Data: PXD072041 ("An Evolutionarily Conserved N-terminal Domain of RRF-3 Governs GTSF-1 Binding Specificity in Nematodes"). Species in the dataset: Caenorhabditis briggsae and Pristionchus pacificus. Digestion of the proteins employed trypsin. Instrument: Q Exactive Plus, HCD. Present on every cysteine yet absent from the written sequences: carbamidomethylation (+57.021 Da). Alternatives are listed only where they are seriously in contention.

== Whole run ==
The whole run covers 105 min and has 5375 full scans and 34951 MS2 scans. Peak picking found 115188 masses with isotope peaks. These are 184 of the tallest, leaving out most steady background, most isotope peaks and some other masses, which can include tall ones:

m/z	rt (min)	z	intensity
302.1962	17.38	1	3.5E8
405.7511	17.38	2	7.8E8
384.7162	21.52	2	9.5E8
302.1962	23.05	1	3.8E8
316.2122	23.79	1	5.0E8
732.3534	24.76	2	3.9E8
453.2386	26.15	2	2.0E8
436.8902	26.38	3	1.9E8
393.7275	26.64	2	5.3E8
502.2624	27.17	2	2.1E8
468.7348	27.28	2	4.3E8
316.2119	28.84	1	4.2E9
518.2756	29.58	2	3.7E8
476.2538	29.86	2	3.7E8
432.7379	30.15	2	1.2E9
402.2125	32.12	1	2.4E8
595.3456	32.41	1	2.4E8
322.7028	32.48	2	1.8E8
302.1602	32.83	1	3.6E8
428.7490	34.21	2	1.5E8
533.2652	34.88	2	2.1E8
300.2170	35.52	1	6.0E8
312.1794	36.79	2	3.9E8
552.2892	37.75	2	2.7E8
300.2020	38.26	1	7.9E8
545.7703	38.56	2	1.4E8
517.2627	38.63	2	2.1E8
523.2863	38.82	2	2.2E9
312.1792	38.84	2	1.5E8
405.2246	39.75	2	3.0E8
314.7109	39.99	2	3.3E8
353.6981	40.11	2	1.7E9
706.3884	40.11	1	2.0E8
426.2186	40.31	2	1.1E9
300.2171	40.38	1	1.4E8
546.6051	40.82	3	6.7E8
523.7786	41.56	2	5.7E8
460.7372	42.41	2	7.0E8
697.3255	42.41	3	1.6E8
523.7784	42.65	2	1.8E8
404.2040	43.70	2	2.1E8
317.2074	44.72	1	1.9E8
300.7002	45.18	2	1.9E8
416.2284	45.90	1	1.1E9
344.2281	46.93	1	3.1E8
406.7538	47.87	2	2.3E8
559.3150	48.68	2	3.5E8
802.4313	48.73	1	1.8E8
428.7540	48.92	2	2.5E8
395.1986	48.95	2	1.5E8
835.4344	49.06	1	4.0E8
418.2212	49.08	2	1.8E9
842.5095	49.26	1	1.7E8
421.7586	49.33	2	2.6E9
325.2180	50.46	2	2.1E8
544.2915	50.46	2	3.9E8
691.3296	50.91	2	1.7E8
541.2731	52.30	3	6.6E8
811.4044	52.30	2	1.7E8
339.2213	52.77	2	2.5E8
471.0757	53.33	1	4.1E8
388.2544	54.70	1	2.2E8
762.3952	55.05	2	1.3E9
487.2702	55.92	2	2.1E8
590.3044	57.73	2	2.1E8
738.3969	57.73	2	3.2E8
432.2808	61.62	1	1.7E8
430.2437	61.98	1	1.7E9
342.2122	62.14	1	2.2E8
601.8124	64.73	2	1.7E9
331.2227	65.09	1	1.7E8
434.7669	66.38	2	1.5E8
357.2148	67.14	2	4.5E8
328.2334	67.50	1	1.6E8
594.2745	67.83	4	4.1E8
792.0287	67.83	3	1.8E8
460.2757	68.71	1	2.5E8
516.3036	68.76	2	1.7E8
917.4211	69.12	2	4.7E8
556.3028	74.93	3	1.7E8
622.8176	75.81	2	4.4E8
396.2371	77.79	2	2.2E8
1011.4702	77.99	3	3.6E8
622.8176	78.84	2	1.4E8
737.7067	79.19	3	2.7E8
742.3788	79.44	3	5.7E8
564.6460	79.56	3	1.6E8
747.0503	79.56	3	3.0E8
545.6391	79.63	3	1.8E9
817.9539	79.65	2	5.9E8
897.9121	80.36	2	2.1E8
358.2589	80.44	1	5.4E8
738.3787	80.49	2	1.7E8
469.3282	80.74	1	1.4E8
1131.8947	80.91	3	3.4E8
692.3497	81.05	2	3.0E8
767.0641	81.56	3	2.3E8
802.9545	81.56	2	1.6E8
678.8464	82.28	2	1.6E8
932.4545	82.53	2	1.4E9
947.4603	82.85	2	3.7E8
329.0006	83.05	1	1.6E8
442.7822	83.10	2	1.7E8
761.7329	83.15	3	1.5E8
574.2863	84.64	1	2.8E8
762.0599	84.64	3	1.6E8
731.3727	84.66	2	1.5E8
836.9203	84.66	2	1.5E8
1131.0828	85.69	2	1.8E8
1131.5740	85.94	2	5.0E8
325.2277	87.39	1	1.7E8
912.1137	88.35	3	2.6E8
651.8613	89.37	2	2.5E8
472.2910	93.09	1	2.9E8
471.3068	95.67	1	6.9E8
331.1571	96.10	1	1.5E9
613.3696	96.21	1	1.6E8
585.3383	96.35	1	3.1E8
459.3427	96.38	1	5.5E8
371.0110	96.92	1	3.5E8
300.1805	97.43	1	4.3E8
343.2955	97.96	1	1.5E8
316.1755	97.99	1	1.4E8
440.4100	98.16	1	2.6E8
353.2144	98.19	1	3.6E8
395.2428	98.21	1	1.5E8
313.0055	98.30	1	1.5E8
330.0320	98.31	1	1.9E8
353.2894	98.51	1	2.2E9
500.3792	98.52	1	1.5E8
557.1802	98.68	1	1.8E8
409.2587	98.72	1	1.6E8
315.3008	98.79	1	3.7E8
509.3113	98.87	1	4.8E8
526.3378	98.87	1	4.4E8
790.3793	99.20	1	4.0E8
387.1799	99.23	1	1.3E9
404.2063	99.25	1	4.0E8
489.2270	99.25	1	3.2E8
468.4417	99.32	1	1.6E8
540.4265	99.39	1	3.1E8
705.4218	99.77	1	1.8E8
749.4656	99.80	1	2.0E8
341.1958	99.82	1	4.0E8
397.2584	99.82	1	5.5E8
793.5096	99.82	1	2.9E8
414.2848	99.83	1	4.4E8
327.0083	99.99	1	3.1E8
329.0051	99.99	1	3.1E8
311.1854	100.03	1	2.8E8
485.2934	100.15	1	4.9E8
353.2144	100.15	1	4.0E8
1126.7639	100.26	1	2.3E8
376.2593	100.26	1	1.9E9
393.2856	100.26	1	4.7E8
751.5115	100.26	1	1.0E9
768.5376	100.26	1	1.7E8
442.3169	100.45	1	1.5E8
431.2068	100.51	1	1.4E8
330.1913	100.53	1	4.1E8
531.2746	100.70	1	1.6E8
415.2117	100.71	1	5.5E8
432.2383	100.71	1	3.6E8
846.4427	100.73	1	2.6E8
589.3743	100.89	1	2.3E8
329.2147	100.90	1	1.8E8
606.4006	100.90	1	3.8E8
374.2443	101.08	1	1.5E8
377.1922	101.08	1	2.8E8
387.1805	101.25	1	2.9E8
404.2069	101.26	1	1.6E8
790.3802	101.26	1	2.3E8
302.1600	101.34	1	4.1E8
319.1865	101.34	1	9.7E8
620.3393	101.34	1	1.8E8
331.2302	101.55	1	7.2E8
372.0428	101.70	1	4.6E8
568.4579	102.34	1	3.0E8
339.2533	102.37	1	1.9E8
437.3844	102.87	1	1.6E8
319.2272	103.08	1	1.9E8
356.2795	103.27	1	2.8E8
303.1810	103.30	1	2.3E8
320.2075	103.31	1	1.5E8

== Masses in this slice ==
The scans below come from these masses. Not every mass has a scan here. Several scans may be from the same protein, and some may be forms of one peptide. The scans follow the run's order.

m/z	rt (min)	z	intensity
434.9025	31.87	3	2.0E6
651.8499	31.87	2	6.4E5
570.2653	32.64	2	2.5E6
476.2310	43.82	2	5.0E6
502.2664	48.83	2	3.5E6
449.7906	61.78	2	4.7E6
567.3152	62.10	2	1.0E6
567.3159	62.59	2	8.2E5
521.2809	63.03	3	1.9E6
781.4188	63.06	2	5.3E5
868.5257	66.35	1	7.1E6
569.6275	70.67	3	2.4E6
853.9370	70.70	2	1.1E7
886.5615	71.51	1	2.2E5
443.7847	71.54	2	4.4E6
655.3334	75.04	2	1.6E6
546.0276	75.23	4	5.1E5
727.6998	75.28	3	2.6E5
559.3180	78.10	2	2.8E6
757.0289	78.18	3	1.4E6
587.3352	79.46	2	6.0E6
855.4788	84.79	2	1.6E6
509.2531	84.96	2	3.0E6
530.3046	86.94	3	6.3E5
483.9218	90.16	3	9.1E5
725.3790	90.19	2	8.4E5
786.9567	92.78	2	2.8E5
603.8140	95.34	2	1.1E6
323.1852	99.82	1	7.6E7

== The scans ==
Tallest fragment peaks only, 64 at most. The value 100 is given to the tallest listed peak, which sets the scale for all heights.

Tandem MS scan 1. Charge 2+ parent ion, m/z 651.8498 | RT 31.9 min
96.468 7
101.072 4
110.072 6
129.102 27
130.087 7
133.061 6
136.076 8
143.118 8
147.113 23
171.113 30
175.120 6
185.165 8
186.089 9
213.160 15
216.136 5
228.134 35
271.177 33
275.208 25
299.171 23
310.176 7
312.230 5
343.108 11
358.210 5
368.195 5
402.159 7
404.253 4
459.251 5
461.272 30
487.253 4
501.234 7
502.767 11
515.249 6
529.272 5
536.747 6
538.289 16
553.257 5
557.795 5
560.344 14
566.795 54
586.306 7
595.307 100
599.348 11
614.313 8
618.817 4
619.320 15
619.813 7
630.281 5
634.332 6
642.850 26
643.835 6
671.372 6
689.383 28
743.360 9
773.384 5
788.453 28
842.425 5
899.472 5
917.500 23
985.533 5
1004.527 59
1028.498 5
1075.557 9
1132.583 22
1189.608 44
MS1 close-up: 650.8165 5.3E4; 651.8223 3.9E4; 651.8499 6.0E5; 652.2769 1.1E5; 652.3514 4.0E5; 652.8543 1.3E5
Call: IGGASEVEVGEKK (0.99)
Labelled peaks:
| m/z | ion |
|---|---|
| 595.307 | y12++ |
| 1004.527 | y9+ |
| 566.795 | y11++ |
| 1189.608 | y12+ |
| 228.134 | b3+ |
| 271.177 | a4+ |
| 171.113 | b2+ |
| 461.272 | y4+ |
| 788.453 | y7+ |
| 689.383 | y6+ |
| 129.102 | y1-H2O+ |
| 642.850 | prec-H2O++ |
| 275.208 | y2+ |
| 299.171 | b4+ |
| 917.500 | y8+ |
| 147.113 | y1+ |
| 1132.583 | y11+ |
| 538.289 | y10++ |
| 560.344 | y5+ |
| 502.767 | y9++ |
| 1075.557 | y10+ |
| 743.360 | b8+ |
| 186.089 | internal GGA |
| 143.118 | a2+ |
| 614.313 | b7+ |
| 130.087 | y1-NH3+ |
| 586.306 | y12-H2O++ |
| 515.249 | b6+ |
| 671.372 | y6-H2O+ |
| 529.272 | y10-H2O++ |
| 842.425 | b9+ |
| 368.195 | b5-H2O+ |
| 899.472 | y8-H2O+ |
| 1028.498 | b11+ |
| 557.795 | y11-H2O++ |
| 459.251 | y8++ |
| 487.253 | a6+ |
| 404.253 | y3+ |

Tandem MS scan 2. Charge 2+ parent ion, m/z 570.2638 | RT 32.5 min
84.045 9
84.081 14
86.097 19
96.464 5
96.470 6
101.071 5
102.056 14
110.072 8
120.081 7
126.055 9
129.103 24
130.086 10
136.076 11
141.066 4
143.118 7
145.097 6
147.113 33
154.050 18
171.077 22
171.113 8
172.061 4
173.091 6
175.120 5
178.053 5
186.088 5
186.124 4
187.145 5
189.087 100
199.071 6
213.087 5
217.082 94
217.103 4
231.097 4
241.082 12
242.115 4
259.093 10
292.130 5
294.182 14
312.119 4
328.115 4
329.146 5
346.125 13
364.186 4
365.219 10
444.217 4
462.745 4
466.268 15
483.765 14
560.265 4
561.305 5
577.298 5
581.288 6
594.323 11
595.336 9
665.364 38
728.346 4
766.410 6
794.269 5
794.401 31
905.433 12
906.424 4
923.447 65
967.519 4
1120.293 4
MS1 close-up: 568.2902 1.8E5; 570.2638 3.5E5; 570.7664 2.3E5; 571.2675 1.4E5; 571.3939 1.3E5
Call: SEEEAQTAFK (0.99)
Labelled peaks:
| m/z | ion |
|---|---|
| 189.087 | a2+ |
| 217.082 | b2+ |
| 923.447 | y8+ |
| 665.364 | y6+ |
| 147.113 | y1+ |
| 794.401 | y7+ |
| 129.103 | y1-H2O+ |
| 466.268 | y4+ |
| 102.056 | Imm-E |
| 294.182 | y2+ |
| 84.081 | Imm-K-NH3 |
| 346.125 | b3+ |
| 241.082 | internal EE-H2O |
| 905.433 | y8-H2O+ |
| 594.323 | y5+ |
| 365.219 | y3+ |
| 130.086 | y1-NH3+ |
| 259.093 | internal EE |
| 84.045 | Imm-E-H2O |
| 120.081 | Imm-F |
| 199.071 | b2-H2O+ |
| 145.097 | internal TA-CO |
| 173.091 | internal TA |
| 577.298 | y5-NH3+ |
| 101.071 | Imm-Q |
| 329.146 | internal EAQ |
| 906.424 | y8-NH3+ |
| 231.097 | internal EE-CO |
| 328.115 | b3-H2O+ |

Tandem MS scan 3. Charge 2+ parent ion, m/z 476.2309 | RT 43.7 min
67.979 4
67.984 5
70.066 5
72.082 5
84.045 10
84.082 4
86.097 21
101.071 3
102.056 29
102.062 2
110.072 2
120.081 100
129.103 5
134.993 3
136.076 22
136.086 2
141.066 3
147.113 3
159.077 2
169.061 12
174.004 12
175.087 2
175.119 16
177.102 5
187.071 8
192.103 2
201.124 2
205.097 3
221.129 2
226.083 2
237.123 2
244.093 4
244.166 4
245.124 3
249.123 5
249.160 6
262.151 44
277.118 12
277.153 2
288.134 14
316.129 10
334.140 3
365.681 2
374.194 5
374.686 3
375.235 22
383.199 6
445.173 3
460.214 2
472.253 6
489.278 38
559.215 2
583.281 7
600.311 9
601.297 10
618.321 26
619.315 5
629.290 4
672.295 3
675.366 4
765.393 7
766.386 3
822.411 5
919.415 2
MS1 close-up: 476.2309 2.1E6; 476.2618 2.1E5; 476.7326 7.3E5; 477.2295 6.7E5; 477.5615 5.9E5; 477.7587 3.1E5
Call: EGFENISR (0.99)
Labelled peaks:
| m/z | ion |
|---|---|
| 120.081 | Imm-F |
| 262.151 | y2+ |
| 489.278 | y4+ |
| 102.056 | a1+ |
| 618.321 | y5+ |
| 375.235 | y3+ |
| 86.097 | Imm-L/I |
| 175.119 | y1+ |
| 277.118 | internal FE |
| 169.061 | b2-H2O+ |
| 84.045 | Imm-E-H2O |
| 316.129 | b3-H2O+ |
| 601.297 | y5-NH3+ |
| 600.311 | y5-H2O+ |
| 187.071 | b2+ |
| 765.393 | y6+ |
| 383.199 | y6++ |
| 472.253 | y4-NH3+ |
| 822.411 | y7+ |
| 374.194 | y6-H2O++ |
| 177.102 | internal GF-CO |
| 249.123 | internal FE-CO |
| 244.093 | internal EN |
| 374.686 | y6-NH3++ |
| 445.173 | b4-H2O+ |
| 672.295 | b6-H2O+ |
| 205.097 | internal GF |
| 245.124 | y2-NH3+ |
| 334.140 | b3+ |
| 159.077 | a2+ |
| 559.215 | b5-H2O+ |
| 201.124 | internal IS |
| 226.083 | internal EN-H2O |

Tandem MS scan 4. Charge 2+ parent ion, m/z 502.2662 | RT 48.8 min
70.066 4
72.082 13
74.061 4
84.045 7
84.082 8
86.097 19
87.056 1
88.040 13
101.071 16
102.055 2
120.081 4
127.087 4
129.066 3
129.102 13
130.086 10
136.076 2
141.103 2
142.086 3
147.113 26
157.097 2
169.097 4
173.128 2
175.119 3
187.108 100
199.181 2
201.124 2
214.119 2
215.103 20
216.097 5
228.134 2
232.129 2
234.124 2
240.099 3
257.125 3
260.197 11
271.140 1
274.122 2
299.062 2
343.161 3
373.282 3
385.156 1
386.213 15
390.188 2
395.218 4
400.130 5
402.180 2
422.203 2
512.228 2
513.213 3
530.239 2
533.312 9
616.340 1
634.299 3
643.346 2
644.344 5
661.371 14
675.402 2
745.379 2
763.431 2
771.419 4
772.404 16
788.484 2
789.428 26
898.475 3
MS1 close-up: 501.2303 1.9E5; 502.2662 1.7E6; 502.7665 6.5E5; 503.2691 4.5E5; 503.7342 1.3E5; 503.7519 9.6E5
Call: DVQQCLIK (0.99)
Labelled peaks:
| m/z | ion |
|---|---|
| 187.108 | a2+ |
| 147.113 | y1+ |
| 789.428 | y6+ |
| 215.103 | b2+ |
| 86.097 | Imm-L/I |
| 101.071 | Imm-Q |
| 772.404 | y6-NH3+ |
| 661.371 | y5+ |
| 72.082 | Imm-V |
| 129.102 | y1-H2O+ |
| 88.040 | a1+ |
| 260.197 | y2+ |
| 130.086 | y1-NH3+ |
| 533.312 | y4+ |
| 84.082 | Imm-K-NH3 |
| 84.045 | Imm-Q-NH3 |
| 644.344 | y5-NH3+ |
| 395.218 | y6++ |
| 257.125 | internal QQ |
| 343.161 | b3+ |
| 373.282 | y3+ |
| 228.134 | internal VQ |
| 530.239 | internal QQCL |
| 402.180 | internal QCL |
| 274.122 | internal CL |

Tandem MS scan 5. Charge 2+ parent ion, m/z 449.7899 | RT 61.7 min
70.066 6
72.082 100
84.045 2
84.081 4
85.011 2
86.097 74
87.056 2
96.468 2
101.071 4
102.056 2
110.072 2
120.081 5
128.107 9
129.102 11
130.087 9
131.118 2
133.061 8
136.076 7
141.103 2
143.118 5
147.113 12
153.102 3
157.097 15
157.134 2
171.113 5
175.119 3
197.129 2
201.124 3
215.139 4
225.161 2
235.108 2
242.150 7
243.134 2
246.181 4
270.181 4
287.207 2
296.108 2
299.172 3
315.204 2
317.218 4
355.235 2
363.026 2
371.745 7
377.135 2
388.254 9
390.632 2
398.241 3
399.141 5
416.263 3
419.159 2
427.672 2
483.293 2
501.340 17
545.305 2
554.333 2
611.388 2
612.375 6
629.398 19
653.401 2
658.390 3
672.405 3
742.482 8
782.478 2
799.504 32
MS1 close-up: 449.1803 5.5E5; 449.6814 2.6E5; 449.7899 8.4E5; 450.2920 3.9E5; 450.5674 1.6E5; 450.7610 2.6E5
Call: VGLQIAAVK (0.99)
Labelled peaks:
| m/z | ion |
|---|---|
| 72.082 | Imm-V |
| 86.097 | Imm-L/I |
| 799.504 | y8+ |
| 629.398 | y6+ |
| 501.340 | y5+ |
| 157.097 | b2+ |
| 147.113 | y1+ |
| 129.102 | a2+ |
| 130.087 | y1-NH3+ |
| 388.254 | y4+ |
| 742.482 | y7+ |
| 242.150 | internal LQ |
| 371.745 | y7++ |
| 612.375 | y6-NH3+ |
| 143.118 | internal GL-CO |
| 171.113 | internal GL |
| 101.071 | Imm-Q |
| 317.218 | y3+ |
| 84.081 | Imm-K-NH3 |
| 246.181 | y2+ |
| 270.181 | b3+ |
| 299.172 | internal GLQ |
| 398.241 | b4+ |
| 84.045 | Imm-Q-NH3 |
| 315.204 | y6++ |
| 355.235 | internal LQI |
| 782.478 | y8-NH3+ |
| 653.401 | b7+ |

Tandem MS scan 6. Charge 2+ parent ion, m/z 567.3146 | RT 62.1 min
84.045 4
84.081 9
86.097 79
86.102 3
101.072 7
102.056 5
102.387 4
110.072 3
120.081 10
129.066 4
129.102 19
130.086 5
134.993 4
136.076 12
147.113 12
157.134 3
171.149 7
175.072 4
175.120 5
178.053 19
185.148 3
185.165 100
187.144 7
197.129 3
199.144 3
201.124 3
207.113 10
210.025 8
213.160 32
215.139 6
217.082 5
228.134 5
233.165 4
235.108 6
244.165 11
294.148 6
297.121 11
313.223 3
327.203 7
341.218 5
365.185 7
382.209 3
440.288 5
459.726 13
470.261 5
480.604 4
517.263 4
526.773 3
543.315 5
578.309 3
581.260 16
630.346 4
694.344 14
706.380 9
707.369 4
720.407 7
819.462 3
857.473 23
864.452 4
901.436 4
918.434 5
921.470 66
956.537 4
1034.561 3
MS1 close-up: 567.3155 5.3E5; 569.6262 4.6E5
Call: VIGGLISEAM[Oxidation]K (0.99)
Labelled peaks:
| m/z | ion |
|---|---|
| 185.165 | a2+ |
| 86.097 | Imm-L/I |
| 921.470 | y9+ |
| 213.160 | b2+ |
| 857.473 | y9-CH4SO+ |
| 129.102 | y1-H2O+ |
| 581.260 | y5+ |
| 694.344 | y6+ |
| 147.113 | y1+ |
| 84.081 | Imm-K-NH3 |
| 327.203 | b4+ |
| 365.185 | y3+ |
| 294.148 | y2+ |
| 341.218 | internal IGGL |
| 228.134 | internal IGG |
| 102.056 | Imm-E |
| 130.086 | y1-NH3+ |
| 217.082 | internal SE |
| 440.288 | b5+ |
| 630.346 | y6-CH4SO+ |
| 84.045 | Imm-E-H2O |
| 864.452 | y8+ |
| 517.263 | y5-CH4SO+ |
| 201.124 | internal IS |
| 1034.561 | y10+ |

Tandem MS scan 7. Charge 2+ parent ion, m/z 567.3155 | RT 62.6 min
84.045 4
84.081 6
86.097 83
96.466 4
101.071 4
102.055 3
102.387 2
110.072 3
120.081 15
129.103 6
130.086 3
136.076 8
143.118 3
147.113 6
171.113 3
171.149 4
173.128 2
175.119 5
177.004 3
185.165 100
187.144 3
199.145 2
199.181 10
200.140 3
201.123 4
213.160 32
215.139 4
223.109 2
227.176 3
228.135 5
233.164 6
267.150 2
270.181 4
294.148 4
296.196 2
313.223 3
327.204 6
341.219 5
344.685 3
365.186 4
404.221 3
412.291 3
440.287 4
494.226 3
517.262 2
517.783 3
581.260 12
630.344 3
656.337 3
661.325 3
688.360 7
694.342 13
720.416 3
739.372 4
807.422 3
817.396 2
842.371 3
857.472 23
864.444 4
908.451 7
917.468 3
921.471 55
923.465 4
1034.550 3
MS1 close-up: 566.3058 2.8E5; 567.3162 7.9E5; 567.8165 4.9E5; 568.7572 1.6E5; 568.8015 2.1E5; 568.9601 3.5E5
Same precursor as scan 6 and at about the same time. The peaks in common include that scan's y1+, y2+, y3+, y5+, y6+, y8+, y9+ and y10+.
Call: VIGGLISEAM[Oxidation]K (0.99)
Labelled peaks:
| m/z | ion |
|---|---|
| 185.165 | a2+ |
| 86.097 | Imm-L/I |
| 921.471 | y9+ |
| 213.160 | b2+ |
| 857.472 | y9-CH4SO+ |
| 694.342 | y6+ |
| 581.260 | y5+ |
| 199.181 | internal LI-CO |
| 129.103 | y1-H2O+ |
| 147.113 | y1+ |
| 84.081 | Imm-K-NH3 |
| 327.204 | b4+ |
| 341.219 | internal IGGL |
| 228.135 | internal IGG |
| 270.181 | b3+ |
| 294.148 | y2+ |
| 440.287 | b5+ |
| 365.186 | y3+ |
| 864.444 | y8+ |
| 84.045 | Imm-E-H2O |
| 201.123 | internal IS |
| 412.291 | a5+ |
| 227.176 | internal LI |
| 171.113 | internal IG |
| 143.118 | internal IG-CO |
| 807.422 | y7+ |
| 494.226 | y4+ |
| 1034.550 | y10+ |
| 102.055 | Imm-E |
| 517.783 | y10++ |
| 630.344 | y6-CH4SO+ |
| 130.086 | y1-NH3+ |
| 404.221 | y7++ |
| 173.128 | internal IS-CO |
| 517.262 | y5-CH4SO+ |

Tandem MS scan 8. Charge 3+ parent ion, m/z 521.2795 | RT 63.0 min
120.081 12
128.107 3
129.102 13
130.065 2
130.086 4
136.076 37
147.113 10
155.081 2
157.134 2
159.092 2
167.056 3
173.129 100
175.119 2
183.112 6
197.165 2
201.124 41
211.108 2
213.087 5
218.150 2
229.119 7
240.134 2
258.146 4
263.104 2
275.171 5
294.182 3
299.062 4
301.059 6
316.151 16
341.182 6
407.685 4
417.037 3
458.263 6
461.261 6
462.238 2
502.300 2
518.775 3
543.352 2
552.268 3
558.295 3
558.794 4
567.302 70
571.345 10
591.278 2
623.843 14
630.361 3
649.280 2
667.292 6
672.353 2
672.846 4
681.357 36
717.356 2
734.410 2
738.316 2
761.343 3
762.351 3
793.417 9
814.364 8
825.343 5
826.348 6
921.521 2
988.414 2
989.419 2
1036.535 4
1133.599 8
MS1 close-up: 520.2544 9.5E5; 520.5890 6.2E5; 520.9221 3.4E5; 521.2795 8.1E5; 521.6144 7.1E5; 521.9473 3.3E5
Call: SIDLPDKYQNLGAK (0.99)
Labelled peaks:
| m/z | ion |
|---|---|
| 173.129 | a2+ |
| 567.302 | y10++ |
| 201.124 | b2+ |
| 136.076 | Imm-Y |
| 681.357 | y12++ |
| 316.151 | b3+ |
| 623.843 | y11++ |
| 129.102 | y1-H2O+ |
| 147.113 | y1+ |
| 793.417 | y7+ |
| 1133.599 | y10+ |
| 229.119 | internal ID |
| 183.112 | b2-H2O+ |
| 461.261 | y8++ |
| 341.182 | internal PDK |
| 275.171 | y3+ |
| 213.087 | internal PD |
| 130.086 | y1-NH3+ |
| 258.146 | y3-NH3+ |
| 672.846 | b12++ |
| 1036.535 | y9+ |
| 558.794 | y10-NH3++ |
| 630.361 | y6+ |
| 558.295 | y10-H2O++ |
| 518.775 | y9++ |
| 921.521 | y8+ |
| 502.300 | y5+ |
| 672.353 | y12-H2O++ |
| 218.150 | y2+ |
Likely also present: KESLLYSM[Oxidation]EWEK, charge 3, m/z 520.25; its peaks: b4+ 458.263, y3+ 462.238, b5+ 571.345, y4+ 591.278, b6+ 734.410, y5+ 738.316, y6+ 825.343, y7+ 988.414

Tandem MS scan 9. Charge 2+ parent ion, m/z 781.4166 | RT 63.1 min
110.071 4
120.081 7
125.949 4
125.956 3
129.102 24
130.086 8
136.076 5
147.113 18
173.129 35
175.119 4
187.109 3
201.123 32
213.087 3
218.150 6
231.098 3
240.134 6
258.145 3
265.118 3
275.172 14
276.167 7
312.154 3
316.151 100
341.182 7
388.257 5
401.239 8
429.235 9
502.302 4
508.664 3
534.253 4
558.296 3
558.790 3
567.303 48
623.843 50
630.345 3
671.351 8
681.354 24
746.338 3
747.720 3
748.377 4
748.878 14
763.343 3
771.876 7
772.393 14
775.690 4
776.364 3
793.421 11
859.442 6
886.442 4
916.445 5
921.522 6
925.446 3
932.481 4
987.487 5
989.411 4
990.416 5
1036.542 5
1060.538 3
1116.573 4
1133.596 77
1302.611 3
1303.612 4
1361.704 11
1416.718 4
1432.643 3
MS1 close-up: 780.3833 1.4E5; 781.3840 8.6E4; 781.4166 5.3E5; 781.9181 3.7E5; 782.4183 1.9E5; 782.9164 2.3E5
The same neutral mass as scan 8, at another charge and at about the same time. Recurring here: that scan's y5+, y7+, y8+, y9+, y10+, y10++, y11++ and y12++.
Call: SIDLPDKYQNLGAK (0.99)
Labelled peaks:
| m/z | ion |
|---|---|
| 316.151 | b3+ |
| 1133.596 | y10+ |
| 623.843 | y11++ |
| 567.303 | y10++ |
| 173.129 | a2+ |
| 201.123 | b2+ |
| 129.102 | y1-H2O+ |
| 681.354 | y12++ |
| 147.113 | y1+ |
| 275.172 | y3+ |
| 1361.704 | y12+ |
| 793.421 | y7+ |
| 429.235 | b4+ |
| 401.239 | a4+ |
| 130.086 | y1-NH3+ |
| 341.182 | internal PDK |
| 921.522 | y8+ |
| 218.150 | y2+ |
| 1036.542 | y9+ |
| 136.076 | Imm-Y |
| 388.257 | y4+ |
| 932.481 | b8+ |
| 502.302 | y5+ |
| 1116.573 | y10-NH3+ |
| 558.790 | y10-NH3++ |
| 1060.538 | b9+ |
| 258.145 | y3-NH3+ |
| 558.296 | y10-H2O++ |
| 213.087 | internal PD |

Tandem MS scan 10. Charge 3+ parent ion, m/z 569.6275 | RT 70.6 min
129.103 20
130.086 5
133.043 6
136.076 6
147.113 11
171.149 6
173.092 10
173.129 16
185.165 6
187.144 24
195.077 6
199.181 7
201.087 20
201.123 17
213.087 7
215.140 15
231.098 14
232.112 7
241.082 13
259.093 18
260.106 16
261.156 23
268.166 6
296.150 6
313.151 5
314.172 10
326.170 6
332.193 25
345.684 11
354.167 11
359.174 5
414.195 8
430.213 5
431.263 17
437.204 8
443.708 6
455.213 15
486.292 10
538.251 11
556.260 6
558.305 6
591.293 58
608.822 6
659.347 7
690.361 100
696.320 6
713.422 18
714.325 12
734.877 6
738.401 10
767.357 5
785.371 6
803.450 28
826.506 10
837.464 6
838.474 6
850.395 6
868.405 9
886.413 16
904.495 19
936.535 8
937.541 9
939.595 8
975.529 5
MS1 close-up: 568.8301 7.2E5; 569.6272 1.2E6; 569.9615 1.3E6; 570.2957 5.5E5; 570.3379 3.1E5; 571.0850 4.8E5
Call: EELTTGTATIVCVANK (0.99)
Labelled peaks:
| m/z | ion |
|---|---|
| 690.361 | y6+ |
| 591.293 | y5+ |
| 803.450 | y7+ |
| 332.193 | y3+ |
| 187.144 | internal LT-CO |
| 261.156 | y2+ |
| 129.103 | y1-H2O+ |
| 904.495 | y8+ |
| 259.093 | b2+ |
| 431.263 | y4+ |
| 886.413 | b9-H2O+ |
| 260.106 | internal VC |
| 455.213 | b4-H2O+ |
| 215.140 | internal LT |
| 231.098 | a2+ |
| 241.082 | b2-H2O+ |
| 714.325 | b7-H2O+ |
| 354.167 | b3-H2O+ |
| 147.113 | y1+ |
| 345.684 | y6++ |
| 173.092 | internal TA |
| 232.112 | internal VC-CO |
| 659.347 | y13-H2O++ |
| 556.260 | b5-H2O+ |
| 608.822 | y12-H2O++ |
| 785.371 | b8-H2O+ |
| 133.043 | Imm-C(cam) |
| 296.150 | y5++ |
| 359.174 | internal VCV |
| 430.213 | internal VCVA |
| 975.529 | y9+ |
| 130.086 | y1-NH3+ |

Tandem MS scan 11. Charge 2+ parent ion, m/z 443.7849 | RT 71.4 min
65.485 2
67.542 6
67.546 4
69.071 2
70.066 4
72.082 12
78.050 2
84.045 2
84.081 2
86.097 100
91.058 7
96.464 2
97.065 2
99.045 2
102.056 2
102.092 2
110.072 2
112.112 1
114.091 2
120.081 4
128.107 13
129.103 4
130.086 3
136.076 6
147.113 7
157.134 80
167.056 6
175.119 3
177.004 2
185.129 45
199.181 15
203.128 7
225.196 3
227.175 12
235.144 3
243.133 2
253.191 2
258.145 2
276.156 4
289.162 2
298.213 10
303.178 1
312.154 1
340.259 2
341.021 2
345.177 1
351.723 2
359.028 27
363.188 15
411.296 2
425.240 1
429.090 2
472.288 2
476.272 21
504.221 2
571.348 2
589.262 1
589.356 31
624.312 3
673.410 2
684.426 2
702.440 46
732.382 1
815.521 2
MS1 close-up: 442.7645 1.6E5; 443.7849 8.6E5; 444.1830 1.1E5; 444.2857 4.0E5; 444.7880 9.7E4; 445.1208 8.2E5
Call: ALILLSEK (0.99)
Labelled peaks:
| m/z | ion |
|---|---|
| 86.097 | Imm-L/I |
| 157.134 | a2+ |
| 702.440 | y6+ |
| 185.129 | b2+ |
| 589.356 | y5+ |
| 476.272 | y4+ |
| 363.188 | y3+ |
| 199.181 | internal LI-CO |
| 227.175 | internal LI |
| 298.213 | b3+ |
| 147.113 | y1+ |
| 276.156 | y2+ |
| 129.103 | y1-H2O+ |
| 130.086 | y1-NH3+ |
| 84.081 | Imm-K-NH3 |
| 351.723 | y6++ |
| 815.521 | y7+ |
| 102.056 | Imm-E |
| 340.259 | internal LIL |
| 258.145 | y2-H2O+ |
| 571.348 | y5-H2O+ |
| 84.045 | Imm-E-H2O |
| 411.296 | b4+ |
| 684.426 | y6-H2O+ |
| 345.177 | y3-H2O+ |

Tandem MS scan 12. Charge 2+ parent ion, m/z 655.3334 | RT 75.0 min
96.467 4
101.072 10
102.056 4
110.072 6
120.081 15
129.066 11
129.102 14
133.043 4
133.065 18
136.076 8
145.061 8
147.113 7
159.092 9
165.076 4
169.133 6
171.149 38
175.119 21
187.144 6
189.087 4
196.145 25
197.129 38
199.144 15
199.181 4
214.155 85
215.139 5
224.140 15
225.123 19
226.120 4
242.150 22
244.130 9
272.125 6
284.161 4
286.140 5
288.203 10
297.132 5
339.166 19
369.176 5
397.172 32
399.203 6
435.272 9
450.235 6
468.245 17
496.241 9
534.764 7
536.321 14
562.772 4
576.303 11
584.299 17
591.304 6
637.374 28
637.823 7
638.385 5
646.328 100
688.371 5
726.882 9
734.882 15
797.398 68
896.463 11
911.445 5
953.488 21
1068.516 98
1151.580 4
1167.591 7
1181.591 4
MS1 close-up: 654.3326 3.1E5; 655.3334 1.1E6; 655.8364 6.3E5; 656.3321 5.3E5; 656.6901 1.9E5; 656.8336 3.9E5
Call: QIN[Deamidated]GVCTTFLR (0.99)
Labelled peaks:
| m/z | ion |
|---|---|
| 646.328 | prec-H2O++ |
| 1068.516 | y9+ |
| 214.155 | a2+ |
| 797.398 | y6+ |
| 397.172 | b4-NH3+ |
| 637.374 | y5+ |
| 242.150 | b2+ |
| 953.488 | y8+ |
| 175.119 | y1+ |
| 225.123 | b2-NH3+ |
| 339.166 | b3-H2O+ |
| 468.245 | y8-H2O++ |
| 224.140 | b2-H2O+ |
| 120.081 | Imm-F |
| 536.321 | y4+ |
| 896.463 | y7+ |
| 101.072 | a1+ |
| 288.203 | y2+ |
| 496.241 | b5-NH3+ |
| 435.272 | y3+ |
| 534.764 | y9++ |
| 399.203 | y6++ |
| 272.125 | internal N[Deamidated]GV |
| 591.304 | y10++ |
| 286.140 | internal IN[Deamidated]G |
| 133.043 | Imm-C(cam) |
| 1181.591 | y10+ |

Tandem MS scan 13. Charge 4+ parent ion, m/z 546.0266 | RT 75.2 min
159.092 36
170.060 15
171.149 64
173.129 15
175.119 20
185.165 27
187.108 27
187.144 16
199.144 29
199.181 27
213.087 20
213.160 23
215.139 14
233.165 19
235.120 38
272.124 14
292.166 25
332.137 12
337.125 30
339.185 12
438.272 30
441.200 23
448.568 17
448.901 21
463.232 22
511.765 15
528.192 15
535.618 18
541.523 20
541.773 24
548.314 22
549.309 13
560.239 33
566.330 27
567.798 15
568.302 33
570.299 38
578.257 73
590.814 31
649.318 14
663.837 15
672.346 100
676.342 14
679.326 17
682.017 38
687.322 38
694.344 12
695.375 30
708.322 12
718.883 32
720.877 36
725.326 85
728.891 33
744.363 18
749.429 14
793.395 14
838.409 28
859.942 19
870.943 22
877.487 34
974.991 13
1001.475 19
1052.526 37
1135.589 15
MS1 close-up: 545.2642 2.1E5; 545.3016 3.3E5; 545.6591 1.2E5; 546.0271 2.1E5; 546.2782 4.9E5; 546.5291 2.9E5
Call: HPDIDFIYKDELEQYKK (0.99)
Labelled peaks:
| m/z | ion |
|---|---|
| 672.346 | y10++ |
| 725.326 | b6+ |
| 578.257 | b5+ |
| 687.322 | b11++ |
| 235.120 | b2+ |
| 682.017 | y16+++ |
| 1052.526 | y8+ |
| 728.891 | y11++ |
| 590.814 | y9++ |
| 695.375 | y5+ |
| 438.272 | y3+ |
| 838.409 | b7+ |
| 566.330 | y4+ |
| 292.166 | internal YK |
| 541.773 | prec-NH3++++ |
| 441.200 | internal PDID |
| 463.232 | b4+ |
| 448.901 | y10+++ isotope |
| 213.087 | internal PD |
| 541.523 | prec-H2O++++ |
| 1001.475 | b8+ |
| 859.942 | y13++ |
| 448.568 | y10+++ |
| 511.765 | y16++++ |
| 663.837 | y10-NH3++ |
| 549.309 | y4-NH3+ |
| 339.185 | y5-H2O++ |
| 332.137 | b3-H2O+ |

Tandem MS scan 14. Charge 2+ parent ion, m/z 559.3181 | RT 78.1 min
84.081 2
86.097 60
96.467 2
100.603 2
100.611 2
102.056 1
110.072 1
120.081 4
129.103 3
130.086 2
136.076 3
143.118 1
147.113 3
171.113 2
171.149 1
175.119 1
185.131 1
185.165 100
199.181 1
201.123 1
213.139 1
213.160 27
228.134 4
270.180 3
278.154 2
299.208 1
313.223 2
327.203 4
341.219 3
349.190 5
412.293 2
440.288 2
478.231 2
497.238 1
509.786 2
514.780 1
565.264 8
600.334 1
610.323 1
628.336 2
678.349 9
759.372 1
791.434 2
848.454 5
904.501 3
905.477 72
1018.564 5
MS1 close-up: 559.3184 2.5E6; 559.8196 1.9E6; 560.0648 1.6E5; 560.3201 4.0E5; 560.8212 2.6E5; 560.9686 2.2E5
Compared with scan 6, the neutral mass is about 15.99 Da lighter. The peaks in common include scan 6's b2+, b4+, b5+ and y1+. Shifted by that mass: scan 6's y2+ to 278.154, y3+ to 349.190, y5+ to 565.264, y6+ to 678.349, y8+ to 848.454.
Call: VIGGLISEAMK (0.99)
Labelled peaks:
| m/z | ion |
|---|---|
| 185.165 | a2+ |
| 905.477 | y9+ |
| 86.097 | Imm-L/I |
| 213.160 | b2+ |
| 678.349 | y6+ |
| 565.264 | y5+ |
| 1018.564 | y10+ |
| 848.454 | y8+ |
| 349.190 | y3+ |
| 327.203 | b4+ |
| 228.134 | internal IGG |
| 147.113 | y1+ |
| 129.103 | y1-H2O+ |
| 341.219 | internal IGGL |
| 270.180 | b3+ |
| 171.113 | internal IG |
| 478.231 | y4+ |
| 278.154 | y2+ |
| 84.081 | Imm-K-NH3 |
| 509.786 | y10++ |
| 412.293 | a5+ |
| 791.434 | y7+ |
| 130.086 | y1-NH3+ |
| 440.288 | b5+ |
| 299.208 | a4+ |
| 201.123 | internal IS |
| 143.118 | internal IG-CO |
| 102.056 | Imm-E |

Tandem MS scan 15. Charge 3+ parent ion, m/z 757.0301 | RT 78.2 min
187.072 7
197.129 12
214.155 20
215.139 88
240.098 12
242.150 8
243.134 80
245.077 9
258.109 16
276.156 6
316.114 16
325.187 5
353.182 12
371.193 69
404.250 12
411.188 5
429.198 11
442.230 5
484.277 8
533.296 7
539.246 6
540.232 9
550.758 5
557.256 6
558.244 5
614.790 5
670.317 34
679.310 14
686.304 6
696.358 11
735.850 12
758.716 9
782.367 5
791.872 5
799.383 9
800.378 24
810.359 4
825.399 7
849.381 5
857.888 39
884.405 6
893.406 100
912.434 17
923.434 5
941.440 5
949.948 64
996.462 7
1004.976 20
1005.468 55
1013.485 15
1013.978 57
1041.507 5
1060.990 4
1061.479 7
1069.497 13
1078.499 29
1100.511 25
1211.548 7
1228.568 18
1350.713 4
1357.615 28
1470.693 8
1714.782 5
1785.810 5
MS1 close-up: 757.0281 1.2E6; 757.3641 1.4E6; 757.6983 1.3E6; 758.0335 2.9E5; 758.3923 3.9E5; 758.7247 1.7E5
Call: IEQIADEIEQSTSEYEKEK (0.99)
Labelled peaks:
| m/z | ion |
|---|---|
| 893.406 | y15++ |
| 215.139 | a2+ |
| 243.134 | b2+ |
| 371.193 | b3+ |
| 949.948 | y16++ |
| 1013.978 | y17++ |
| 1005.468 | y17-NH3++ |
| 857.888 | y14++ |
| 1078.499 | y18++ |
| 1357.615 | y11+ |
| 1100.511 | y9+ |
| 800.378 | y13++ |
| 1004.976 | y17-H2O++ |
| 214.155 | internal QI-CO |
| 1228.568 | y10+ |
| 912.434 | y7+ |
| 258.109 | internal EQ |
| 316.114 | internal ADE |
| 1013.485 | y8+ |
| 679.310 | y11++ |
| 1069.497 | y18-H2O++ |
| 735.850 | y12++ |
| 353.182 | b3-H2O+ |
| 404.250 | y3+ |
| 240.098 | internal EQ-H2O |
| 696.358 | y5+ |
| 429.198 | internal IADE |
| 799.383 | b7+ |
| 245.077 | internal DE |
| 242.150 | internal QI |
| 1470.693 | y12+ |
| 484.277 | b4+ |
| 187.072 | internal AD |
| 1211.548 | y10-NH3+ |
| 825.399 | y6+ |
| 996.462 | y8-NH3+ |
| 533.296 | y4+ |
| 884.405 | y15-H2O++ |
| 276.156 | y2+ |
| 550.758 | y9++ |
| 849.381 | y14-NH3++ |
| 614.790 | y10++ |
| 1714.782 | y14+ |
| 941.440 | y16-NH3++ |
| 1785.810 | y15+ |
| 442.230 | internal EQIA |
| 1041.507 | b9+ |

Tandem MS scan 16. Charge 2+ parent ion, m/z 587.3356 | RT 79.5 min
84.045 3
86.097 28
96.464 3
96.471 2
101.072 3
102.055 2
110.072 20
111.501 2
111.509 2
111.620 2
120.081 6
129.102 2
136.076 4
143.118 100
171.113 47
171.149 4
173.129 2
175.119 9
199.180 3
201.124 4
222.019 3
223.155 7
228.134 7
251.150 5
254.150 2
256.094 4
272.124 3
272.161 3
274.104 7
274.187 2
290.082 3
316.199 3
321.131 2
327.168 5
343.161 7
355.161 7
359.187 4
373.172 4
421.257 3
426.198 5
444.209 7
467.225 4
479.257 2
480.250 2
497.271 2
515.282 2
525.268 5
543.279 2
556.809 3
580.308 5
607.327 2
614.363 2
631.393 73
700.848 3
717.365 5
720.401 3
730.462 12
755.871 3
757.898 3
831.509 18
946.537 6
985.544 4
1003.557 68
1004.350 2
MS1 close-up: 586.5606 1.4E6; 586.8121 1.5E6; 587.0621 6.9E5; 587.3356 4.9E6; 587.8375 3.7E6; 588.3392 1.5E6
Call: AVGDTVPIFVR (0.99)
Labelled peaks:
| m/z | ion |
|---|---|
| 143.118 | a2+ |
| 631.393 | y5+ |
| 1003.557 | y9+ |
| 171.113 | b2+ |
| 86.097 | Imm-L/I |
| 831.509 | y7+ |
| 730.462 | y6+ |
| 175.119 | y1+ |
| 228.134 | b3+ |
| 444.209 | b5+ |
| 274.104 | internal GDT |
| 343.161 | b4+ |
| 120.081 | Imm-F |
| 946.537 | y8+ |
| 525.268 | b6-H2O+ |
| 426.198 | b5-H2O+ |
| 985.544 | y9-H2O+ |
| 201.124 | internal TV |
| 373.172 | internal VGDT |
| 256.094 | internal GDT-H2O |
| 421.257 | y3+ |
| 272.124 | internal VGD |
| 316.199 | y5++ |
| 543.279 | b6+ |
| 274.187 | y2+ |
| 515.282 | a6+ |
| 614.363 | y5-NH3+ |
| 173.129 | internal TV-CO |

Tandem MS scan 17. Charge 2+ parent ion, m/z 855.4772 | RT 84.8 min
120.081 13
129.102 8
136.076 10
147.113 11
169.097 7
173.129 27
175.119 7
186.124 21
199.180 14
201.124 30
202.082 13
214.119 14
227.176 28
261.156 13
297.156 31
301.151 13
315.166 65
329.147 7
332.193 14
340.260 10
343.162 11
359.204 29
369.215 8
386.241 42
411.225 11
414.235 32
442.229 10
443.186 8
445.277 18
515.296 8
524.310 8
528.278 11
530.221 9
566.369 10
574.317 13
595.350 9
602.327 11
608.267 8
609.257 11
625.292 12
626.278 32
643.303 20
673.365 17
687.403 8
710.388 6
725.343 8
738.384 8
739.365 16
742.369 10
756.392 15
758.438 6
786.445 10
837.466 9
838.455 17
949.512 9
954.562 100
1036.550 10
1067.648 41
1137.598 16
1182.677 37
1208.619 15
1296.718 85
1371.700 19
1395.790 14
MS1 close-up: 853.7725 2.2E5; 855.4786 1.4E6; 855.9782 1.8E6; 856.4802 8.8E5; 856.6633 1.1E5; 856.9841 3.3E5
Call: ISNVNDIVPALELANK (0.98)
Labelled peaks:
| m/z | ion |
|---|---|
| 954.562 | y9+ |
| 1296.718 | y12+ |
| 315.166 | b3+ |
| 386.241 | a4+ |
| 1067.648 | y10+ |
| 1182.677 | y11+ |
| 626.278 | b6-NH3+ |
| 414.235 | b4+ |
| 297.156 | b3-H2O+ |
| 201.124 | b2+ |
| 173.129 | a2+ |
| 186.124 | internal NV-CO |
| 643.303 | b6+ |
| 445.277 | y4+ |
| 739.365 | b7-NH3+ |
| 756.392 | b7+ |
| 332.193 | y3+ |
| 214.119 | internal NV |
| 1395.790 | y13+ |
| 261.156 | y2+ |
| 301.151 | internal SNV |
| 574.317 | y5+ |
| 202.082 | internal SN |
| 625.292 | b6-H2O+ |
| 343.162 | internal NDI |
| 528.278 | b5+ |
| 411.225 | internal PALE |
| 147.113 | y1+ |
| 442.229 | internal VNDI |
| 595.350 | internal PALELA |
| 443.186 | internal NVND |
| 524.310 | internal PALEL |
| 129.102 | y1-H2O+ |
| 687.403 | y6+ |
| 738.384 | b7-H2O+ |
| 329.147 | internal VND |
| 169.097 | internal PA |
| 758.438 | y7+ |

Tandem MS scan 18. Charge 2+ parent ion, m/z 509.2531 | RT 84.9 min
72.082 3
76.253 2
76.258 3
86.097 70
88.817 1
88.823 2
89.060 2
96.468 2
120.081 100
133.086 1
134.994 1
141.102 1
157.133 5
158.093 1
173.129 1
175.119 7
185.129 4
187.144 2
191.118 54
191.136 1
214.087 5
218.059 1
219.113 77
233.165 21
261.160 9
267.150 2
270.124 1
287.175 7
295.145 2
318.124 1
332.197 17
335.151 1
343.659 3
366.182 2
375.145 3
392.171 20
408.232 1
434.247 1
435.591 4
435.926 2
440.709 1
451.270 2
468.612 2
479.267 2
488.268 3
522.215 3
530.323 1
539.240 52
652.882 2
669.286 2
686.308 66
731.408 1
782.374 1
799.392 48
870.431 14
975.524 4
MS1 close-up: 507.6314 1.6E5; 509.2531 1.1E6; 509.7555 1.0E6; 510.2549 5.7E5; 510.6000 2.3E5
Call: FALFFGCR (0.99)
Labelled peaks:
| m/z | ion |
|---|---|
| 120.081 | Imm-F |
| 219.113 | b2+ |
| 86.097 | Imm-L/I |
| 686.308 | y5+ |
| 191.118 | a2+ |
| 539.240 | y4+ |
| 799.392 | y6+ |
| 233.165 | internal LF-CO |
| 392.171 | y3+ |
| 332.197 | b3+ |
| 870.431 | y7+ |
| 261.160 | internal LF |
| 175.119 | y1+ |
| 157.133 | internal AL-CO |
| 185.129 | internal AL |
| 522.215 | y4-NH3+ |
| 343.659 | y5++ |
| 375.145 | y3-NH3+ |
| 451.270 | a4+ |
| 267.150 | internal FF-CO |
| 295.145 | internal FF |
| 669.286 | y5-NH3+ |
| 479.267 | b4+ |
| 270.124 | y4++ |
| 158.093 | y1-NH3+ |
| 335.151 | y2+ |
| 408.232 | internal LFF |
| 218.059 | internal GC |
| 318.124 | y2-NH3+ |

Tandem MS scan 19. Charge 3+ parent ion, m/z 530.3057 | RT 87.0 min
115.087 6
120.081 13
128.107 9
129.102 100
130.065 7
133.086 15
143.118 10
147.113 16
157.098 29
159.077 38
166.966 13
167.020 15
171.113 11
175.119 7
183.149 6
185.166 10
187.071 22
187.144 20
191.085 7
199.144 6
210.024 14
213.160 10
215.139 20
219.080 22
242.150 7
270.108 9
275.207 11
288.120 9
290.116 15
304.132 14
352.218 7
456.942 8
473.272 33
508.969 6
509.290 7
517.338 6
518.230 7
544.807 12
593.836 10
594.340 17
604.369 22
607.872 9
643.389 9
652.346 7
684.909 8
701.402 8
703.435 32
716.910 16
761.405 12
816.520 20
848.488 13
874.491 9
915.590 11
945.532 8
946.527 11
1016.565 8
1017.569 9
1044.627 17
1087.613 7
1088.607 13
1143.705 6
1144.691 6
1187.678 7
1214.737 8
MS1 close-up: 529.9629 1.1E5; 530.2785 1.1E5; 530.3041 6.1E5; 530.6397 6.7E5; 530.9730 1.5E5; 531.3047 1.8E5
Call: GVM[Oxidation]AAVEVIVSELKK (0.99)
Labelled peaks:
| m/z | ion |
|---|---|
| 129.102 | a2+ |
| 703.435 | y6+ |
| 157.098 | b2+ |
| 604.369 | y5+ |
| 816.520 | y7+ |
| 1044.627 | y9+ |
| 716.910 | y13++ |
| 147.113 | y1+ |
| 290.116 | internal M[Oxidation]AA |
| 304.132 | b3+ |
| 915.590 | y8+ |
| 275.207 | y2+ |
| 607.872 | y11++ |
| 643.389 | y12++ |
| 684.909 | y13-CH4SO++ |
| 1214.737 | y11+ |
| 242.150 | internal AAV |
| 352.218 | y6++ |
| 1143.705 | y10+ |
| 508.969 | prec-CH4SO+++ |
| 517.338 | y4+ |

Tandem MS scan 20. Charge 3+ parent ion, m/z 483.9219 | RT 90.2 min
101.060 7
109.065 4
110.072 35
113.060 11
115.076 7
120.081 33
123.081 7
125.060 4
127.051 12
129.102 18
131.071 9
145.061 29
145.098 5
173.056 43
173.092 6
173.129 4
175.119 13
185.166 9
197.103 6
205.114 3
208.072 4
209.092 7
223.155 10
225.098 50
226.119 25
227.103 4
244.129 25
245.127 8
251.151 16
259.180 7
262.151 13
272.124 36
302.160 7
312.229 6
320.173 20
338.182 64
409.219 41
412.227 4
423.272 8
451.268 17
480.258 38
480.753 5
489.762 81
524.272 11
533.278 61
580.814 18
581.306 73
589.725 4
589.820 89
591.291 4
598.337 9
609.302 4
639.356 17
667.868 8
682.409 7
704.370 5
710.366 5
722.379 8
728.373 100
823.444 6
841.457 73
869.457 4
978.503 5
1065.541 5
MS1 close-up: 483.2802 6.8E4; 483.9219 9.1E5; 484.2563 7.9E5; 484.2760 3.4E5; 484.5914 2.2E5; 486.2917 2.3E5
Call: DGVLSHLFTAFSR (0.99)
Labelled peaks:
| m/z | ion |
|---|---|
| 728.373 | y6+ |
| 589.820 | y10++ |
| 489.762 | y8++ |
| 581.306 | y5+ |
| 841.457 | y7+ |
| 338.182 | internal LSH |
| 533.278 | y9++ |
| 225.098 | internal SH |
| 173.056 | b2+ |
| 409.219 | y3+ |
| 480.258 | y4+ |
| 272.124 | b3+ |
| 110.072 | Imm-H |
| 120.081 | Imm-F |
| 145.061 | a2+ |
| 244.129 | a3+ |
| 320.173 | internal LSH-H2O |
| 580.814 | y10-H2O++ |
| 639.356 | y11++ |
| 451.268 | internal LSHL |
| 251.151 | internal HL |
| 175.119 | y1+ |
| 262.151 | y2+ |
| 524.272 | y9-H2O++ |
| 223.155 | internal HL-CO |
| 722.379 | b7+ |
| 667.868 | y12++ |
| 245.127 | y2-NH3+ |
| 823.444 | y7-H2O+ |
| 173.092 | internal TA |
| 197.103 | internal SH-CO |
| 710.366 | y6-H2O+ |
| 480.753 | y8-H2O++ |
| 145.098 | internal TA-CO |
| 1065.541 | y9+ |
| 704.370 | b7-H2O+ |
| 412.227 | y7-H2O++ |
| 869.457 | b8+ |
| 591.291 | b6-H2O+ |
| 609.302 | b6+ |
| 205.114 | y3++ |

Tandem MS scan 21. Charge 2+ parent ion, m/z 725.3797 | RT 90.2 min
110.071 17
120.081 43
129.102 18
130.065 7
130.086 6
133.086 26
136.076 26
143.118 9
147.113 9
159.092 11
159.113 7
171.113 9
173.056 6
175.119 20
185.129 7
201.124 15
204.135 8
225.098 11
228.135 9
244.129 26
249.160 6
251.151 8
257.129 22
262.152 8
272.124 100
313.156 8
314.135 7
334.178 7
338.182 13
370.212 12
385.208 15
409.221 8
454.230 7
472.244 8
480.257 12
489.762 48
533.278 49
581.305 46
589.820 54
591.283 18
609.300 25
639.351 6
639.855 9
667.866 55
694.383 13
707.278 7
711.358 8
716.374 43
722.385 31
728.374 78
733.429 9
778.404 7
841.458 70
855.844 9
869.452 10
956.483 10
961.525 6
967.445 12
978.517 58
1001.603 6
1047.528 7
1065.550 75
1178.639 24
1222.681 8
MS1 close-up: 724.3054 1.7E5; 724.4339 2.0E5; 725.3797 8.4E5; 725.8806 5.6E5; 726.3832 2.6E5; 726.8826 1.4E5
Same neutral mass as scan 20, at another charge and at about the same time. Recurring here: scan 20's y6+, y7+, y8++, y9+, y9++, y10++, y11++ and y12++.
Call: DGVLSHLFTAFSR (0.99)
Labelled peaks:
| m/z | ion |
|---|---|
| 272.124 | b3+ |
| 728.374 | y6+ |
| 1065.550 | y9+ |
| 841.458 | y7+ |
| 978.517 | y8+ |
| 667.866 | y12++ |
| 589.820 | y10++ |
| 533.278 | y9++ |
| 489.762 | y8++ |
| 581.305 | y5+ |
| 716.374 | prec-H2O++ |
| 120.081 | Imm-F |
| 722.385 | b7+ |
| 244.129 | a3+ |
| 609.300 | b6+ |
| 1178.639 | y10+ |
| 175.119 | y1+ |
| 110.071 | Imm-H |
| 385.208 | b4+ |
| 201.124 | internal LS |
| 338.182 | internal LSH |
| 480.257 | y4+ |
| 225.098 | internal SH |
| 869.452 | b8+ |
| 472.244 | b5+ |
| 262.152 | y2+ |
| 409.221 | y3+ |
| 251.151 | internal HL |
| 454.230 | b5-H2O+ |
| 173.056 | b2+ |
| 639.351 | y11++ |

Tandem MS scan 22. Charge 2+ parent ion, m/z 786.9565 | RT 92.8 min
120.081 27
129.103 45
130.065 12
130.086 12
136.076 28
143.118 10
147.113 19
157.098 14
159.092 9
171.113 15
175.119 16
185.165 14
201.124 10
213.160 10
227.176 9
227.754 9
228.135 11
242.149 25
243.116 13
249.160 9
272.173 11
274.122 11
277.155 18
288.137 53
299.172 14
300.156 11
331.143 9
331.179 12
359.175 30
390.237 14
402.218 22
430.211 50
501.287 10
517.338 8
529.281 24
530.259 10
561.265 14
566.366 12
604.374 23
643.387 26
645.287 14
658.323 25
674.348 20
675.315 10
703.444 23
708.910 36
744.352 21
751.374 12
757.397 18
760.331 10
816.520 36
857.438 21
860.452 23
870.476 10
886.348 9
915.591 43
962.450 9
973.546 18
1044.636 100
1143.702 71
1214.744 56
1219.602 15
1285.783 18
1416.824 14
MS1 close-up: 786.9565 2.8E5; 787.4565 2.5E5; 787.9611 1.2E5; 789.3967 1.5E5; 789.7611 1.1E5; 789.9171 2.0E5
Relative to scan 19, this peptide measures about 16.00 Da lighter. Shared peaks include that scan's y5+, y6+, y7+, y8+, y9+, y10+, y11+ and y12++. Moved by the same mass, divided by the ion's charge: that scan's b3+ to 288.137, y13++ to 708.910.
Call: GVMAAVEVIVSELKK (0.99)
Labelled peaks:
| m/z | ion |
|---|---|
| 1044.636 | y9+ |
| 1143.702 | y10+ |
| 1214.744 | y11+ |
| 288.137 | b3+ |
| 430.211 | b5+ |
| 129.103 | a2+ |
| 915.591 | y8+ |
| 816.520 | y7+ |
| 708.910 | y13++ |
| 359.175 | b4+ |
| 643.387 | y12++ |
| 242.149 | internal AAV |
| 658.323 | b7+ |
| 529.281 | b6+ |
| 703.444 | y6+ |
| 604.374 | y5+ |
| 402.218 | a5+ |
| 147.113 | y1+ |
| 1285.783 | y12+ |
| 757.397 | b8+ |
| 171.113 | internal AV |
| 185.165 | internal VI-CO |
| 1416.824 | y13+ |
| 157.098 | b2+ |
| 331.179 | a4+ |
| 130.086 | y1-NH3+ |
| 300.156 | internal AVE |
| 274.122 | internal MAA |
| 213.160 | internal VI |
| 501.287 | a6+ |
| 870.476 | b9+ |
| 143.118 | internal AV-CO |
| 517.338 | y4+ |

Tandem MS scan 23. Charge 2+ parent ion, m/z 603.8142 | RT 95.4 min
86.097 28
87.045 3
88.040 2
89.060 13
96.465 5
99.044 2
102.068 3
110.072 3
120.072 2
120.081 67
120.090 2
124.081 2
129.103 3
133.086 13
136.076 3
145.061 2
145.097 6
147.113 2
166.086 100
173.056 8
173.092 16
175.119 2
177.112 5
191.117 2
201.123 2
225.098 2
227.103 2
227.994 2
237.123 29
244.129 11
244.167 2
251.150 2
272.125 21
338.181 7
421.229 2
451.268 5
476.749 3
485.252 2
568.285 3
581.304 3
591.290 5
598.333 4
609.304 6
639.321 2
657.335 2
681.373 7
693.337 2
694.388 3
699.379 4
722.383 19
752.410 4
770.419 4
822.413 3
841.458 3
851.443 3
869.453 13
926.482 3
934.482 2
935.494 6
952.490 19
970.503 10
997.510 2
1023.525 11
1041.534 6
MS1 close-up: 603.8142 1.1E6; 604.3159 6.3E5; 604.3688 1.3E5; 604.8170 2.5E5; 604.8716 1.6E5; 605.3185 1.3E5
Relative to scan 20, the neutral mass is about 243.13 Da lighter. The peaks in common include scan 20's b2+, b3+, b6+, b7+ and b8+. Moved by the same mass: scan 20's y3+ to 166.086 (y1+ here), y4+ to 237.123 (y2+ here), y9+ to 822.413 (y7+ here).
Call: DGVLSHLFTAF (0.99)
Labelled peaks:
| m/z | ion |
|---|---|
| 166.086 | y1+ |
| 120.081 | Imm-F |
| 237.123 | y2+ |
| 86.097 | Imm-L/I |
| 272.125 | b3+ |
| 952.490 | b9-H2O+ |
| 722.383 | b7+ |
| 173.092 | internal TA |
| 869.453 | b8+ |
| 1023.525 | b10-H2O+ |
| 244.129 | a3+ |
| 970.503 | b9+ |
| 173.056 | b2+ |
| 338.181 | internal LSH |
| 1041.534 | b10+ |
| 145.097 | internal TA-CO |
| 609.304 | b6+ |
| 935.494 | y8+ |
| 451.268 | internal LSHL |
| 591.290 | b6-H2O+ |
| 110.072 | Imm-H |
| 694.388 | a7+ |
| 581.304 | a6+ |
| 822.413 | y7+ |
| 841.458 | a8+ |
| 851.443 | b8-H2O+ |
| 476.749 | b9-H2O++ |
| 88.040 | a1+ |
| 485.252 | internal SHLF |
| 225.098 | internal SH |
| 251.150 | internal HL |
| 145.061 | a2+ |
| 201.123 | internal LS |

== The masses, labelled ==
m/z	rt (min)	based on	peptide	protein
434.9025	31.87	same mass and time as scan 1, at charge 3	IGGASEVEVGEKK	Heat shock protein 60 (A0A8R1YK42)
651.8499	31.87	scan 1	IGGASEVEVGEKK	Heat shock protein 60 (A0A8R1YK42)
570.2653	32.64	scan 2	SEEEAQTAFK	NADPH--cytochrome P450 reductase (A0A2A6BPH5)
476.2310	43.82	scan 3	EGFENISR	Heat shock protein 60 (A0A8R1YK42)
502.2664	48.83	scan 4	DVQQCLIK	NADPH--cytochrome P450 reductase (A0A2A6BPH5)
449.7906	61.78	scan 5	VGLQIAAVK	Heat shock protein 60 (A0A8R1YK42)
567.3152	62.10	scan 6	VIGGLISEAM[Oxidation]K	Heat shock protein 60 (A0A8R1YK42)
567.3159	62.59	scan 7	VIGGLISEAM[Oxidation]K	Heat shock protein 60 (A0A8R1YK42)
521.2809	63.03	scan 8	SIDLPDKYQNLGAK	Heat shock protein 60 (A0A8R1YK42)
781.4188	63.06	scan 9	SIDLPDKYQNLGAK	Heat shock protein 60 (A0A8R1YK42)
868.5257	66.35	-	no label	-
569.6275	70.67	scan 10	EELTTGTATIVCVANK	-
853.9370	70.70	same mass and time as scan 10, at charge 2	EELTTGTATIVCVANK	-
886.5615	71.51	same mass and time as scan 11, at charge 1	ALILLSEK	Heat shock protein 60 (A0A8R1YK42)
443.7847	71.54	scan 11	ALILLSEK	Heat shock protein 60 (A0A8R1YK42)
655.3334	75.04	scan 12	QIN[Deamidated]GVCTTFLR	NADPH--cytochrome P450 reductase (A0A2A6BPH5)
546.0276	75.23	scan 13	HPDIDFIYKDELEQYKK	NADPH--cytochrome P450 reductase (A0A2A6BPH5)
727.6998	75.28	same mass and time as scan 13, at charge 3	HPDIDFIYKDELEQYKK	NADPH--cytochrome P450 reductase (A0A2A6BPH5)
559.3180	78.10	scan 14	VIGGLISEAMK	Heat shock protein 60 (A0A8R1YK42)
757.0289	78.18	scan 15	IEQIADEIEQSTSEYEKEK	Heat shock protein 60 (A0A8R1YK42)
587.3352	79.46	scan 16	AVGDTVPIFVR	NADPH--cytochrome P450 reductase (A0A2A6BPH5)
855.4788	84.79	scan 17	ISNVNDIVPALELANK	Heat shock protein 60 (A0A8R1YK42)
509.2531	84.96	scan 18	FALFFGCR	NADPH--cytochrome P450 reductase (A0A2A6BPH5)
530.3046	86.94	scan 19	GVM[Oxidation]AAVEVIVSELKK	Heat shock protein 60 (A0A8R1YK42)
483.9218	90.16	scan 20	DGVLSHLFTAFSR	NADPH--cytochrome P450 reductase (A0A2A6BPH5)
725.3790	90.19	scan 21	DGVLSHLFTAFSR	NADPH--cytochrome P450 reductase (A0A2A6BPH5)
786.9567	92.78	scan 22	GVMAAVEVIVSELKK	Heat shock protein 60 (A0A8R1YK42)
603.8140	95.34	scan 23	DGVLSHLFTAF	NADPH--cytochrome P450 reductase (A0A2A6BPH5)
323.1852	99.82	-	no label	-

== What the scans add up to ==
- Scans 1, 3, 5, 6, 7, 8, 9, 11, 14, 15, 17, 19 and 22: 9 peptides of Heat shock protein 60 (WBGene00115030, A0A8R1YK42, Pristionchus pacificus). These scans cover residues 77-90, 120-127, 137-151, 175-185, 236-243, 245-260, 287-295, 365-383 and 400-412 of its 570 residues.
- Scans 2, 4, 12, 13, 16, 18, 20, 21 and 23: 8 peptides of NADPH--cytochrome P450 reductase (WBGene00205847, A0A2A6BPH5, Pristionchus pacificus). These scans cover residues 480-490, 493-503, 550-587, 627-634 and 643-652 of its 665 residues.